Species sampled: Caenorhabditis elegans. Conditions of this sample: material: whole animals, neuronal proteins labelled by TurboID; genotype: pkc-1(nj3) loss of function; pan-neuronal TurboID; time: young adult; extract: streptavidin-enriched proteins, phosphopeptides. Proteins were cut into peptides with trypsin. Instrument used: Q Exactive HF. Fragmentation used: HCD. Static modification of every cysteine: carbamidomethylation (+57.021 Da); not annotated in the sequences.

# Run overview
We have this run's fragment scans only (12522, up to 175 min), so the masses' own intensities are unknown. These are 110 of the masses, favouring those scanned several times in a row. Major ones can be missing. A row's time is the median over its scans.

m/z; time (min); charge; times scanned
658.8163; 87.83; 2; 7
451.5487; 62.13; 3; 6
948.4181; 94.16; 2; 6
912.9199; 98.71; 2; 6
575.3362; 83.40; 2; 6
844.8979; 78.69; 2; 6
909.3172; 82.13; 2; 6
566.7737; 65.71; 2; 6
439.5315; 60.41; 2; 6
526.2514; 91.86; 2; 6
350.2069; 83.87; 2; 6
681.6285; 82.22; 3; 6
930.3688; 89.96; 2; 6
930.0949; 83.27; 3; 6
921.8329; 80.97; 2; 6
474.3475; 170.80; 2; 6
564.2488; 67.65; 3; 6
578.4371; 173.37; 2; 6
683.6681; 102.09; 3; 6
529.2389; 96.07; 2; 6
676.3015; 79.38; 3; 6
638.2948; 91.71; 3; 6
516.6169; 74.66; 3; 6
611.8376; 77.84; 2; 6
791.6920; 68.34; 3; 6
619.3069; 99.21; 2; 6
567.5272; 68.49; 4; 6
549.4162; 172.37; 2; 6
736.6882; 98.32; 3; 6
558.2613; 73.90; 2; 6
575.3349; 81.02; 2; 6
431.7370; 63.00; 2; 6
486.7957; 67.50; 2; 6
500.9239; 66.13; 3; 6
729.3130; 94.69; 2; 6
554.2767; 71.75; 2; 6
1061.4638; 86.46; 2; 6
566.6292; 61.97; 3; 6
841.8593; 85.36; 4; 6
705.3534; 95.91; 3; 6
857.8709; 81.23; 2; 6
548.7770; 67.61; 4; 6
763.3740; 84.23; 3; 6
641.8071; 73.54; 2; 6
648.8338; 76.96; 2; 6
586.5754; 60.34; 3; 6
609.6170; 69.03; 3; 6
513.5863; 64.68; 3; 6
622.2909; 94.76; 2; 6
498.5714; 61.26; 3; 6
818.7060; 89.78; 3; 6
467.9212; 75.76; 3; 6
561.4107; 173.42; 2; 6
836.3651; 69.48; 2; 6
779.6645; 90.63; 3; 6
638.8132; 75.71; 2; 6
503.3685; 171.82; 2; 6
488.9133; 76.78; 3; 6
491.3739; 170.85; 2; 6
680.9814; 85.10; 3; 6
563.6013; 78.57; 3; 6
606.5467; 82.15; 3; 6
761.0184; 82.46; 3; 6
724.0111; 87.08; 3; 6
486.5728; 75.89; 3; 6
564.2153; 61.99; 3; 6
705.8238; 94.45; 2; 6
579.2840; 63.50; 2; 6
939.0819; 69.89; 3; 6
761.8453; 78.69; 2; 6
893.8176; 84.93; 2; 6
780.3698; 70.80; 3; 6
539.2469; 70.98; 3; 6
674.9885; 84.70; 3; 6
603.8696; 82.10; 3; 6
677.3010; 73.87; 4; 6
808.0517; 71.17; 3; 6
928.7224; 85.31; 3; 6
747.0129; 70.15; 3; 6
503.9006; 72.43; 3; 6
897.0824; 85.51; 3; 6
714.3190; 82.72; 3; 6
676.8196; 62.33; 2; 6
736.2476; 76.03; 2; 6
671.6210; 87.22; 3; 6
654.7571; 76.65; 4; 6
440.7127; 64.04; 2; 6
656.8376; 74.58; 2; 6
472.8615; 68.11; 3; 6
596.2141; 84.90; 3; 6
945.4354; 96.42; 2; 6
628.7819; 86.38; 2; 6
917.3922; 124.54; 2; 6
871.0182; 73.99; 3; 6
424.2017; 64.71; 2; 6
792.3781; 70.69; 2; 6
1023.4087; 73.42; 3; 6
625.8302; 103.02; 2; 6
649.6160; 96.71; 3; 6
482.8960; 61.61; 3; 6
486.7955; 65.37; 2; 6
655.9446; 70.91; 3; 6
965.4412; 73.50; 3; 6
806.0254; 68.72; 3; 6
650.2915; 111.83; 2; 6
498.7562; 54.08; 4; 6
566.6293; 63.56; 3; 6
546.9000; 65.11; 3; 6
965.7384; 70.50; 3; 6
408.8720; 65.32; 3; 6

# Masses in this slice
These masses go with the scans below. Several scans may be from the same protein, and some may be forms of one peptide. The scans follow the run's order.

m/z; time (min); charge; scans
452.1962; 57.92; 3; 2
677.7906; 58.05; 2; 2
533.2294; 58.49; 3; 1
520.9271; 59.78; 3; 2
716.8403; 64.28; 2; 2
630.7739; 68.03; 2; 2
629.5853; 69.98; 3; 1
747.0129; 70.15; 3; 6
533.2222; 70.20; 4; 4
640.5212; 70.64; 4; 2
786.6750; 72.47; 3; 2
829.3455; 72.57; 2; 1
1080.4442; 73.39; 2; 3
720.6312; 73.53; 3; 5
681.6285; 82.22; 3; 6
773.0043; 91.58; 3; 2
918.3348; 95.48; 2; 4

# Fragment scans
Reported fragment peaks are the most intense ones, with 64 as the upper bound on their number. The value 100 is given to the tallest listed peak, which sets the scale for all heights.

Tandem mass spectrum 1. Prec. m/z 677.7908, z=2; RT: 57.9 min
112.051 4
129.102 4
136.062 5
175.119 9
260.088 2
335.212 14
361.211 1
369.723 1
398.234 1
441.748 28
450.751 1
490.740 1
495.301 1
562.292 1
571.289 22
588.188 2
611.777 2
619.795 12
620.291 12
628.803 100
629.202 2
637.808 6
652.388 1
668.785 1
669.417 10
Interpreted peaks:
175.119,y(1)
669.417,y(6)
335.212,y(6)^2+
490.740,y(9)^2+
260.088,b(3)
652.388,y(6)-NH3
369.723,y(7)-H3PO4^2+
398.234,y(8)-H3PO4^2+
441.748,y(9)-H3PO4^2+
571.289,y(12)-H3PO4^2+
588.188,b(7)-H3PO4
628.803,precursor-H3PO4^2+
668.785,precursor-H2O^2+
495.301,internal PGAIR
Rank 1: DGSDSGS[Phospho]PGAIRR (almost certain, 99%)

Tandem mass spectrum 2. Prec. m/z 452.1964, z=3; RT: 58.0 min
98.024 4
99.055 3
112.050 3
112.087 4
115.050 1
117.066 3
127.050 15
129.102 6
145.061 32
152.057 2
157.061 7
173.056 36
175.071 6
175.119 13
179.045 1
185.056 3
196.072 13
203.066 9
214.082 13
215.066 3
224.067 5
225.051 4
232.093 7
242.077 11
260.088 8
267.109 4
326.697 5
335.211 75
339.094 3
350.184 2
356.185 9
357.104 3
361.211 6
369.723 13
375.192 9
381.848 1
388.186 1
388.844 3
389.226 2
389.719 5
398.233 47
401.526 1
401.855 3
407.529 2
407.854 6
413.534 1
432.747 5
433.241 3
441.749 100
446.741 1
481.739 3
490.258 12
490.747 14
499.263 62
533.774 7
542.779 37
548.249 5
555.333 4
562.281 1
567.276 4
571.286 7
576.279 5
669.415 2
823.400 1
Same neutral mass as scan 1, in a different charge state and at about the same time. The peaks in common include scan 1's b(3), y(1), y(6) and y(6)^2+.
Interpreted peaks:
175.119,y(1)
669.415,y(6)
335.211,y(6)^2+
548.249,y(10)^2+
173.056,b(2)
260.088,b(3)
555.333,y(5)-NH3
326.697,y(6)-NH3^2+
369.723,y(7)-H3PO4^2+
398.233,y(8)-H3PO4^2+
441.749,y(9)-H3PO4^2+
499.263,y(10)-H3PO4^2+
542.779,y(11)-H3PO4^2+
571.286,y(12)-H3PO4^2+
242.077,b(3)-H2O
357.104,b(4)-H2O
145.061,a(2)
232.093,a(3)
175.071,internal SD-CO
185.056,internal SD-H2O
203.066,internal SD
112.087,R-NH3 immonium
Rank 1: DGSDSGS[Phospho]PGAIRR (almost certain, 99%)

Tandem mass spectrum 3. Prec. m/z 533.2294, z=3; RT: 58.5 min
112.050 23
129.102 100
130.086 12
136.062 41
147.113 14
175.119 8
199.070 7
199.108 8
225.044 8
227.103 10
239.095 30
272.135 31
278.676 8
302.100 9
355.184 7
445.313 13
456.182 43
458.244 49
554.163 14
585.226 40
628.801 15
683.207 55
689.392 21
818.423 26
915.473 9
Interpreted peaks:
147.113,y(1)
445.313,y(4)
689.392,y(6)
818.423,y(7)
915.473,y(8)
458.244,y(8)^2+
272.135,b(2)
554.163,b(4)
683.207,b(5)
129.102,y(1)-H2O
130.086,y(1)-NH3
278.676,y(5)-H2O^2+
456.182,b(4)-H3PO4
585.226,b(5)-H3PO4
199.108,internal EP-CO
227.103,internal EP
302.100,internal DEG
Rank 1: RDS[Phospho]DEPEDEGLKK (almost certain, 99%)

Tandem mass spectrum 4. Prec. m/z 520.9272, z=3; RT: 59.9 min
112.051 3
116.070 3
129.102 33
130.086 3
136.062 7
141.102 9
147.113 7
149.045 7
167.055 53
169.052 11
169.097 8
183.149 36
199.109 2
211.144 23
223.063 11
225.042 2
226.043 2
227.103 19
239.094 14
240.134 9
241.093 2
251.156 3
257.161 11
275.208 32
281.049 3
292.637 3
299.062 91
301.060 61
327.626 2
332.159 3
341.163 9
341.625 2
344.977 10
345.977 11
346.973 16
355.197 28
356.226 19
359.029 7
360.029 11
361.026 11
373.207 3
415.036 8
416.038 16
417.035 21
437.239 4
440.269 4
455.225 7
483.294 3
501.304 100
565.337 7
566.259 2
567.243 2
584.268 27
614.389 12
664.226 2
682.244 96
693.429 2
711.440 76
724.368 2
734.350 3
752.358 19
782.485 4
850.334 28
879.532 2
Interpreted peaks:
147.113,y(1)
275.208,y(2)
501.304,y(4)
251.156,y(4)^2+
614.389,y(5)
711.440,y(6)
356.226,y(6)^2+
782.485,y(7)
879.532,y(8)
440.269,y(8)^2+
257.161,b(2)
682.244,b(5)
341.625,b(5)^2+
850.334,b(7)
129.102,y(1)-H2O
130.086,y(1)-NH3
483.294,y(4)-H2O
693.429,y(6)-H2O
240.134,b(2)-NH3
455.225,b(4)-H3PO4
584.268,b(5)-H3PO4
292.637,b(5)-H3PO4^2+
341.163,b(6)-H3PO4^2+
752.358,b(7)-H3PO4
141.102,internal PA-CO
169.097,internal PA
183.149,internal PL-CO
199.109,internal EP-CO
211.144,internal PL
227.103,internal EP
355.197,internal PEK
437.239,internal PLPE
565.337,internal PLPEK
Rank 1: KQS[Phospho]EEPAPLPEKK (almost certain, 99%)

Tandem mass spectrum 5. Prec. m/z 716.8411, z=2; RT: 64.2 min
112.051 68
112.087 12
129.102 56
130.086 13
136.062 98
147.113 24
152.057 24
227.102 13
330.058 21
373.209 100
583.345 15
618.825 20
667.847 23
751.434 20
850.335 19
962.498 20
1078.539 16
Compared with scan 4, the neutral mass is about 128.09 Da lighter. Recurring here: scan 4's b(7) and y(1). Shifted by that mass: scan 4's y(4) to 373.209 (y(3) here), y(6) to 583.345 (y(5) here), y(8) to 751.434 (y(7) here).
Interpreted peaks:
147.113,y(1)
373.209,y(3)
583.345,y(5)
751.434,y(7)
850.335,b(7)
129.102,y(1)-H2O
130.086,y(1)-NH3
1078.539,y(10)-H3PO4
962.498,b(9)-H3PO4
667.847,precursor-H3PO4^2+
227.102,internal EP
Rank 1: KQS[Phospho]EEPAPLPEK (highly likely, 90%)

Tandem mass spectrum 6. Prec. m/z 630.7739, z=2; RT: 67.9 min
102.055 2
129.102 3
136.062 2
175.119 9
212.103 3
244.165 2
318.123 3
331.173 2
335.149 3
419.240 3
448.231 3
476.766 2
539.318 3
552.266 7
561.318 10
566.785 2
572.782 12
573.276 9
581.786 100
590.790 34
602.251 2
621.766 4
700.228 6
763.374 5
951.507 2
Interpreted peaks:
175.119,y(1)
335.149,y(2)
448.231,y(3)
561.318,y(4)
763.374,y(6)
331.173,b(3)
700.228,b(6)
318.123,y(2)-NH3
602.251,b(6)-H3PO4
581.786,precursor-H3PO4^2+
621.766,precursor-H2O^2+
Rank 1: SSRS[Phospho]SDLLCR (highly likely, 85%); alternatively S[Phospho]SRSSDLLCR (less likely, 5%); alternatively SS[Phospho]RSSDLLCR (less likely, 5%)
Positional isomers that this scan does not fully resolve.

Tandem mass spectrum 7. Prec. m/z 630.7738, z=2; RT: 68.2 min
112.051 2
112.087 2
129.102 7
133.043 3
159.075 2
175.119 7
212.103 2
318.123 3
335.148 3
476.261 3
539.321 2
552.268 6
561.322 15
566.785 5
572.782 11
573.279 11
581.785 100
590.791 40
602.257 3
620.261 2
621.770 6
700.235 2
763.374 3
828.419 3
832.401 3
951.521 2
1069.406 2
Same precursor as scan 6 and at about the same time. Recurring here: scan 6's b(6), y(1), y(2), y(4) and y(6).
Interpreted peaks:
175.119,y(1)
335.148,y(2)
561.322,y(4)
763.374,y(6)
700.235,b(6)
318.123,y(2)-NH3
832.401,y(7)-H3PO4
602.257,b(6)-H3PO4
828.419,b(8)-H3PO4
1069.406,b(9)-NH3
581.785,precursor-H3PO4^2+
621.770,precursor-H2O^2+
112.087,R-NH3 immonium
133.043,C(cam) immonium
Rank 1: SSRS[Phospho]SDLLCR (about even, 50%); alternatively S[Phospho]SRSSDLLCR (less likely, 20%); alternatively SS[Phospho]RSSDLLCR (less likely, 20%)
Positional isomers that this scan does not fully resolve.

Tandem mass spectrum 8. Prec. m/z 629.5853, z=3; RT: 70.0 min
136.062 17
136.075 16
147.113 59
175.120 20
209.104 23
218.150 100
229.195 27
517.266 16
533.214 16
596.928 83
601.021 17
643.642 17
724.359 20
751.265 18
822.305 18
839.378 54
Interpreted peaks:
147.113,y(1)
218.150,y(2)
839.378,y(7)
209.104,b(2)
751.265,b(8)-H3PO4
822.305,b(9)-H3PO4
533.214,b(11)-H3PO4^2+
596.928,precursor-H3PO4^3+
136.075,Y immonium
Rank 1: HADDGADS[Phospho]AKDYVEDAK (highly likely, 90%)

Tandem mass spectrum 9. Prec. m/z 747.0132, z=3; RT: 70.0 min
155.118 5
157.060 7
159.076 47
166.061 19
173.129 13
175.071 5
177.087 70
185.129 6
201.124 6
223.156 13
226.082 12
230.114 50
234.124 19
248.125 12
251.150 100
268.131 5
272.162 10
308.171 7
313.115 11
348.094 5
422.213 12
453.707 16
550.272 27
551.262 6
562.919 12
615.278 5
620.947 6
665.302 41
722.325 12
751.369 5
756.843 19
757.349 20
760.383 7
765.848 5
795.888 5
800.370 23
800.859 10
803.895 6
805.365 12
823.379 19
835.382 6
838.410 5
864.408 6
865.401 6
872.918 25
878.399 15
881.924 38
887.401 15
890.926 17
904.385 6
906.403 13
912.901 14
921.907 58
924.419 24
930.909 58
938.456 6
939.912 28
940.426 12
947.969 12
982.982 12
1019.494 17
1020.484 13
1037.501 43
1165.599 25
Interpreted peaks:
177.087,y(2)
248.125,y(3)
251.150,b(2)
308.171,b(3)
422.213,b(4)
550.272,b(5)
665.302,b(6)
722.325,b(7)
823.379,b(8)
924.419,b(9)
1037.501,b(10)
1165.599,b(11)
939.912,b(18)^2+
159.076,y(2)-H2O
230.114,y(3)-H2O
805.365,b(8)-H2O
906.403,b(9)-H2O
453.707,b(9)-H2O^2+
1019.494,b(10)-H2O
1020.484,b(10)-NH3
760.383,b(15)-H2O^2+
803.895,b(16)-H2O^2+
890.926,b(18)-H3PO4^2+
930.909,b(18)-H2O^2+
982.982,b(20)-H3PO4^2+
223.156,a(2)
157.060,internal SS-H2O
175.071,internal SS
185.129,internal IA
Rank 1: LHGNQN[Deamidated]GTTLKSPTSSSS[Phospho]IAAS (highly likely, 90%)

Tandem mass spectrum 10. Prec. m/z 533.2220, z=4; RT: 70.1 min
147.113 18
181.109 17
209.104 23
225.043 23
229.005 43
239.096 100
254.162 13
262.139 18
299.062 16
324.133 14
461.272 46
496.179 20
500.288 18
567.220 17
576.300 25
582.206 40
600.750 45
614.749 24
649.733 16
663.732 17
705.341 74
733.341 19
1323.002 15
Compared with scan 8, this peptide measures about 243.12 Da heavier. Shared peaks include that scan's b(2) and y(1). Moved by the same mass: scan 8's y(2) to 461.272 (y(4) here).
Interpreted peaks:
147.113,y(1)
262.139,y(2)
461.272,y(4)
576.300,y(5)
705.341,y(6)
209.104,b(2)
324.133,b(3)
496.179,b(5)
567.220,b(6)
582.206,b(11)^2+
663.732,b(12)^2+
733.341,y(13)-H3PO4^2+
614.749,b(12)-H3PO4^2+
181.109,a(2)
Rank 1: HADDGADS[Phospho]AKDYVEDAKDK (almost certain, 99%)

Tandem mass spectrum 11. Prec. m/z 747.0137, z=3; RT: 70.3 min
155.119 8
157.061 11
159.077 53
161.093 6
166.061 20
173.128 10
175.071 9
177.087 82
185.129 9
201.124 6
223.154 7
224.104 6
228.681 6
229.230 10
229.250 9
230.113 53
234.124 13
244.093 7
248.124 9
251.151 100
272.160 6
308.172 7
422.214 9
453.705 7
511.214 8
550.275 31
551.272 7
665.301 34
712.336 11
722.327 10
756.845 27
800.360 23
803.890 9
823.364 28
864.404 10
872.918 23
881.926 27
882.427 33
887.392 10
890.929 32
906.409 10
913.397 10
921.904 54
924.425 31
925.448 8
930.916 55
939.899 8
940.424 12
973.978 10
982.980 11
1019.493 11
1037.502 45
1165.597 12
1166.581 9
The same precursor as scan 9 and at about the same time. A modification may sit on another residue here, which would move the fragments between the two sites. Shared peaks include scan 9's b(2), b(3), b(4), b(5), b(6), b(7), y(2) and y(3).
Interpreted peaks:
177.087,y(2)
248.124,y(3)
251.151,b(2)
308.172,b(3)
422.214,b(4)
550.275,b(5)
665.301,b(6)
722.327,b(7)
159.077,y(2)-H2O
230.113,y(3)-H2O
906.409,b(9)-H3PO4
453.705,b(9)-H3PO4^2+
1019.493,b(10)-H3PO4
756.845,b(14)-H2O^2+
800.360,b(15)-H2O^2+
803.890,b(16)-H3PO4^2+
887.392,b(17)-H2O^2+
890.929,b(18)-H3PO4^2+
930.916,b(18)-H2O^2+
982.980,b(20)-H3PO4^2+
223.154,a(2)
157.061,internal SS-H2O
173.128,internal SI-CO
175.071,internal SS
185.129,internal IA
201.124,internal SI
244.093,internal QN[Deamidated]
272.160,internal SIA
Rank 1: LHGNQN[Deamidated]GT[Phospho]TLKSPTSSSSIAAS (highly likely, 90%)

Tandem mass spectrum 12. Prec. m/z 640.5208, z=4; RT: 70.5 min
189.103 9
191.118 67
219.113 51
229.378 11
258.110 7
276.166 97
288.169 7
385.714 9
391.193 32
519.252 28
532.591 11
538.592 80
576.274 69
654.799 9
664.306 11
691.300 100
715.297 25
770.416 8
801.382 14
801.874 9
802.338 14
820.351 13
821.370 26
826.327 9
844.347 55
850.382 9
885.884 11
Interpreted peaks:
276.166,y(2)
391.193,y(3)
519.252,y(4)
576.274,y(5)
691.300,y(6)
820.351,y(7)
715.297,b(6)
844.347,b(7)
802.338,y(7)-H2O
826.327,b(7)-H2O
654.799,b(11)-H2O^2+
258.110,internal QE
Rank 1: ENREGEEPKQEVS[Phospho]FEDGQDTR (highly likely, 90%)

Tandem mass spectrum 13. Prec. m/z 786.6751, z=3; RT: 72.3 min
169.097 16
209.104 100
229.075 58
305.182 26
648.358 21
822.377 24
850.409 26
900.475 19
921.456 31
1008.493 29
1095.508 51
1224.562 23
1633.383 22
Interpreted peaks:
305.182,y(3)
648.358,y(6)
850.409,y(8)
921.456,y(9)
1008.493,y(10)
1095.508,y(11)
1224.562,y(12)
209.104,b(2)
Rank 1: AHS[Phospho]TNSKDNVESSASDTLESAK (less likely, 35%); alternatively AHSTNS[Phospho]KDNVESSASDTLESAK (less likely, 35%); alternatively AHST[Phospho]NSKDNVESSASDTLESAK (less likely, 20%)
Positional isomers that this scan does not fully resolve.

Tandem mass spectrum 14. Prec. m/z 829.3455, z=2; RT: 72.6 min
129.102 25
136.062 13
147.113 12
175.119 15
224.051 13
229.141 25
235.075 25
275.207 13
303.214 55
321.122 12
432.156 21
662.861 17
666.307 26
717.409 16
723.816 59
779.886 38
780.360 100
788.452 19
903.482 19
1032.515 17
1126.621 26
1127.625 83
Interpreted peaks:
147.113,y(1)
275.207,y(2)
717.409,y(6)
788.452,y(7)
903.482,y(8)
1032.515,y(9)
129.102,y(1)-H2O
666.307,y(12)-H3PO4^2+
723.816,y(13)-H3PO4^2+
780.360,precursor-H3PO4^2+
Rank 1: IDS[Phospho]DDEDALEEAKK (almost certain, 99%)

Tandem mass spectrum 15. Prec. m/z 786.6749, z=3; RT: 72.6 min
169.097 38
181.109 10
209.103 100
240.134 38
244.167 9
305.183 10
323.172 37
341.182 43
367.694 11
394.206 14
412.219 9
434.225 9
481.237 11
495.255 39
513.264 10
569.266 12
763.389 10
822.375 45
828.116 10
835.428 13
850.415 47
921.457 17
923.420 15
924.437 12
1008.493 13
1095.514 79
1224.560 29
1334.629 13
Interpreted peaks:
305.183,y(3)
434.225,y(4)
763.389,y(7)
850.415,y(8)
921.457,y(9)
1008.493,y(10)
1095.514,y(11)
1224.560,y(12)
209.103,b(2)
181.109,a(2)
Rank 1: AHS[Phospho]TNSKDNVESSASDTLESAK (about even, 40%); alternatively AHSTNS[Phospho]KDNVESSASDTLESAK (less likely, 30%); alternatively AHST[Phospho]NSKDNVESSASDTLESAK (less likely, 20%)
Positional isomers that this scan does not fully resolve.

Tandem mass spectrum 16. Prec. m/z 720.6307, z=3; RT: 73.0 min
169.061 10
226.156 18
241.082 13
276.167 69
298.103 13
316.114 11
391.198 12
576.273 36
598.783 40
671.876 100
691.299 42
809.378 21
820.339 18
Against scan 12, this peptide measures about 399.18 Da lighter. The peaks in common include that scan's y(2), y(3), y(5), y(6) and y(7). Shifted by that mass: scan 12's b(6) to 316.114 (b(3) here).
Interpreted peaks:
276.167,y(2)
391.198,y(3)
576.273,y(5)
691.299,y(6)
820.339,y(7)
316.114,b(3)
809.378,y(14)-H3PO4^2+
169.061,b(2)-H2O
298.103,b(3)-H2O
226.156,internal PK
Rank 1: EGEEPKQEVS[Phospho]FEDGQDTR (highly likely, 90%)

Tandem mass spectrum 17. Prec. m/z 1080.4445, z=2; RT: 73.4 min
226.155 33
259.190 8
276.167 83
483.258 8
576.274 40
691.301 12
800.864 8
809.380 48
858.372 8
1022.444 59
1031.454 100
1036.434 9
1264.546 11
Same neutral mass as scan 16, at another charge and at about the same time. Recurring here: scan 16's y(2), y(5) and y(6).
Interpreted peaks:
276.167,y(2)
576.274,y(5)
691.301,y(6)
858.372,y(14)^2+
1036.434,y(9)-H3PO4
1264.546,y(11)-H3PO4
809.380,y(14)-H3PO4^2+
1031.454,precursor-H3PO4^2+
226.155,internal PK
483.258,internal EPKQ
Rank 1: EGEEPKQEVS[Phospho]FEDGQDTR (highly likely, 90%)

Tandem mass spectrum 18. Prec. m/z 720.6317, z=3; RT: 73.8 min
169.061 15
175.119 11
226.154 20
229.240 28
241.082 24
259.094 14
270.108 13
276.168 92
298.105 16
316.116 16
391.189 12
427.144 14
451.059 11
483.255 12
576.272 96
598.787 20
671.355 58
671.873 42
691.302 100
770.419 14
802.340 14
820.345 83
The same neutral mass as scan 17, in a different charge state and at about the same time. Shared peaks include that scan's y(2), y(5) and y(6).
Interpreted peaks:
175.119,y(1)
276.168,y(2)
391.189,y(3)
576.272,y(5)
691.302,y(6)
820.345,y(7)
316.116,b(3)
802.340,y(7)-H2O
169.061,b(2)-H2O
298.105,b(3)-H2O
427.144,b(4)-H2O
226.154,internal PK
241.082,internal EE-H2O
259.094,internal EE
483.255,internal EPKQ
Rank 1: EGEEPKQEVS[Phospho]FEDGQDTR (highly likely, 90%)

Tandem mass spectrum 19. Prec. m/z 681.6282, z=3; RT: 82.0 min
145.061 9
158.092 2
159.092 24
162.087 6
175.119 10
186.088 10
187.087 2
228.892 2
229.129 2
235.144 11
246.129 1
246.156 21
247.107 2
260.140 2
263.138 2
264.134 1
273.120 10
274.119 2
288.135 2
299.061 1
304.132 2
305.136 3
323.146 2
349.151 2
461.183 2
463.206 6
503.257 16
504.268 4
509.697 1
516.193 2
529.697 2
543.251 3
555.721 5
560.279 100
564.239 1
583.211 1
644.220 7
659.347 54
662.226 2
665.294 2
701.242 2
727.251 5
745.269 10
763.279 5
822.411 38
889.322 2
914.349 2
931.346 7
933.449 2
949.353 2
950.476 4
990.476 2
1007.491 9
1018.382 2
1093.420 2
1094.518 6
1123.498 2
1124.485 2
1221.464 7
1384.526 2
Interpreted peaks:
175.119,y(1)
246.156,y(2)
503.257,y(5)
560.279,y(6)
659.347,y(7)
822.411,y(8)
950.476,y(9)
1007.491,y(10)
1094.518,y(11)
186.088,b(2)
323.146,b(3)
662.226,b(6)
763.279,b(7)
949.353,b(8)
1093.420,b(10)
1221.464,b(11)
1384.526,b(12)
229.129,y(2)-NH3
543.251,y(6)-NH3
933.449,y(9)-NH3
990.476,y(10)-NH3
305.136,b(3)-H2O
463.206,b(5)-H3PO4
644.220,b(6)-H2O
665.294,b(7)-H3PO4
745.269,b(7)-H2O
931.346,b(8)-H2O
1018.382,b(9)-H2O
509.697,b(9)-H2O^2+
1123.498,b(11)-H3PO4
158.092,a(2)
145.061,internal SG
235.144,internal YV-CO
260.140,internal TW-CO
263.138,internal YV
273.120,internal SGQ
274.119,internal WS
288.135,internal TW
349.151,internal GQY
159.092,W immonium
Rank 1: NAHS[Phospho]ATTWSGQYVGGAEAR (almost certain, 98%)

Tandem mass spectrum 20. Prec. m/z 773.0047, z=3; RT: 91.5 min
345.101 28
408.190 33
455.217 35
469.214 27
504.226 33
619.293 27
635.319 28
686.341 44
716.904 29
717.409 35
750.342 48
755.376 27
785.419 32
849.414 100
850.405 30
Interpreted peaks:
408.190,y(4)
635.319,y(6)
750.342,y(7)
849.414,y(8)
785.419,y(8)-CH4SO
755.376,b(7)-H3PO4
Rank 1: SKS[Phospho]DQNLASNDDIVDNLGGM[Oxidation]K (about even, 40%); alternatively S[Phospho]KSDQNLASNDDIVDNLGGM[Oxidation]K (about even, 40%); alternatively SKSDQNLAS[Phospho]NDDIVDNLGGM[Oxidation]K (less likely, 10%)
Positional isomers that this scan does not fully resolve.

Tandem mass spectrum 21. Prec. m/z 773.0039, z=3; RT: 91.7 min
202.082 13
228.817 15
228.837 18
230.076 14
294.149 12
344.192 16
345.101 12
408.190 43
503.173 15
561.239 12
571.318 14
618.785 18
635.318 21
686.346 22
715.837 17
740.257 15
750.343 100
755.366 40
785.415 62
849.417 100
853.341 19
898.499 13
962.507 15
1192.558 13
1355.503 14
Interpreted peaks:
294.149,y(2)
408.190,y(4)
635.318,y(6)
750.343,y(7)
849.417,y(8)
962.507,y(9)
1192.558,y(11)
740.257,b(6)
853.341,b(7)
1355.503,b(12)
344.192,y(4)-CH4SO
571.318,y(6)-CH4SO
686.346,y(7)-CH4SO
785.415,y(8)-CH4SO
898.499,y(9)-CH4SO
755.366,b(7)-H3PO4
202.082,internal SN
230.076,internal ND
345.101,internal NDD
Rank 1: SKS[Phospho]DQNLASNDDIVDNLGGM[Oxidation]K (about even, 60%); alternatively S[Phospho]KSDQNLASNDDIVDNLGGM[Oxidation]K (less likely, 30%)
Positional isomers that this scan does not fully resolve.

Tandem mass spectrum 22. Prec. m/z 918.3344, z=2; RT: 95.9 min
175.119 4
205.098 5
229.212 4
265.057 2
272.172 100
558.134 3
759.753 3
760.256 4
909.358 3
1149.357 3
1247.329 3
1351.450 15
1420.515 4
Interpreted peaks:
175.119,y(1)
272.172,y(2)
909.358,y(7)
759.753,y(12)^2+
205.098,b(2)
1420.515,y(12)-H3PO4
265.057,internal PS[Phospho]
760.256,y(12)^2+ isotope
Rank 1: FGLPS[Phospho]DDDDEYDDPR (highly likely, 90%)

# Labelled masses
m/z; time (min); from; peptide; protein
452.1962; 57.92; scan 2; DGSDSGS[Phospho]PGAIRR; unc-104
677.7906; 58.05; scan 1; DGSDSGS[Phospho]PGAIRR; unc-104
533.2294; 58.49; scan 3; RDS[Phospho]DEPEDEGLKK; snu-66
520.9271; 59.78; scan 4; KQS[Phospho]EEPAPLPEKK; let-858
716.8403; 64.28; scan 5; KQS[Phospho]EEPAPLPEK; let-858
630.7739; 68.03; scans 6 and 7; SSRS[Phospho]SDLLCR (site uncertain); unc-104
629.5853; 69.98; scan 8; HADDGADS[Phospho]AKDYVEDAK; lea-1
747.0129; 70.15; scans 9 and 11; LHGNQN[Deamidated]GT[Phospho]TLKSPTSSSSIAAS; unc-104
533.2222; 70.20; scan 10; HADDGADS[Phospho]AKDYVEDAKDK; lea-1
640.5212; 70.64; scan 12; ENREGEEPKQEVS[Phospho]FEDGQDTR; vig-1
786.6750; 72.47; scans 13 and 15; AHS[Phospho]TNSKDNVESSASDTLESAK (site uncertain); a variant or close relative of lea-1
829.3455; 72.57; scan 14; IDS[Phospho]DDEDALEEAKK; snu-66
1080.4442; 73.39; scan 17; EGEEPKQEVS[Phospho]FEDGQDTR; vig-1
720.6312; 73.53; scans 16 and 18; EGEEPKQEVS[Phospho]FEDGQDTR; vig-1
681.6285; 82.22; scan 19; NAHS[Phospho]ATTWSGQYVGGAEAR; Streptavidin (P22629) of Streptomyces avidinii, a contaminant
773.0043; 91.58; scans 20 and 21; SKS[Phospho]DQNLASNDDIVDNLGGM[Oxidation]K (site uncertain); unc-104
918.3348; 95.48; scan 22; FGLPS[Phospho]DDDDEYDDPR; vig-1

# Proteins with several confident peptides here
- Scans 1, 2, 6, 7, 9, 11, 20 and 21: 4 peptides of Kinesin-like protein unc-104 (unc-104, P23678). These scans cover residues 1249-1261, 1402-1411, 1414-1434 and 1563-1584 of its 1584 residues.
- Scans 3 and 14: 2 peptides of SNU (Yeast Small NUclear ribonucleoprotein associated) homolog (snu-66, O01524). These scans cover residues 384-396 and 616-629 of its 829 residues.
- Scans 4 and 5: 2 peptides of Pre-mRNA-splicing factor CWC22 homolog (let-858, Q17336). These scans cover residues 136-148 of its 897 residues.
- Scans 8, 10, 13 and 15: 3 peptides of Plant Late Embryo Abundant (LEA) related (lea-1, H2FLL1) or of its close relatives.
- Scans 12, 16, 17, 18 and 22: 3 peptides of Hyaluronan/mRNA-binding protein domain-containing protein (vig-1, H2KYR1). These scans cover residues 13-27 and 131-151 of its 378 residues.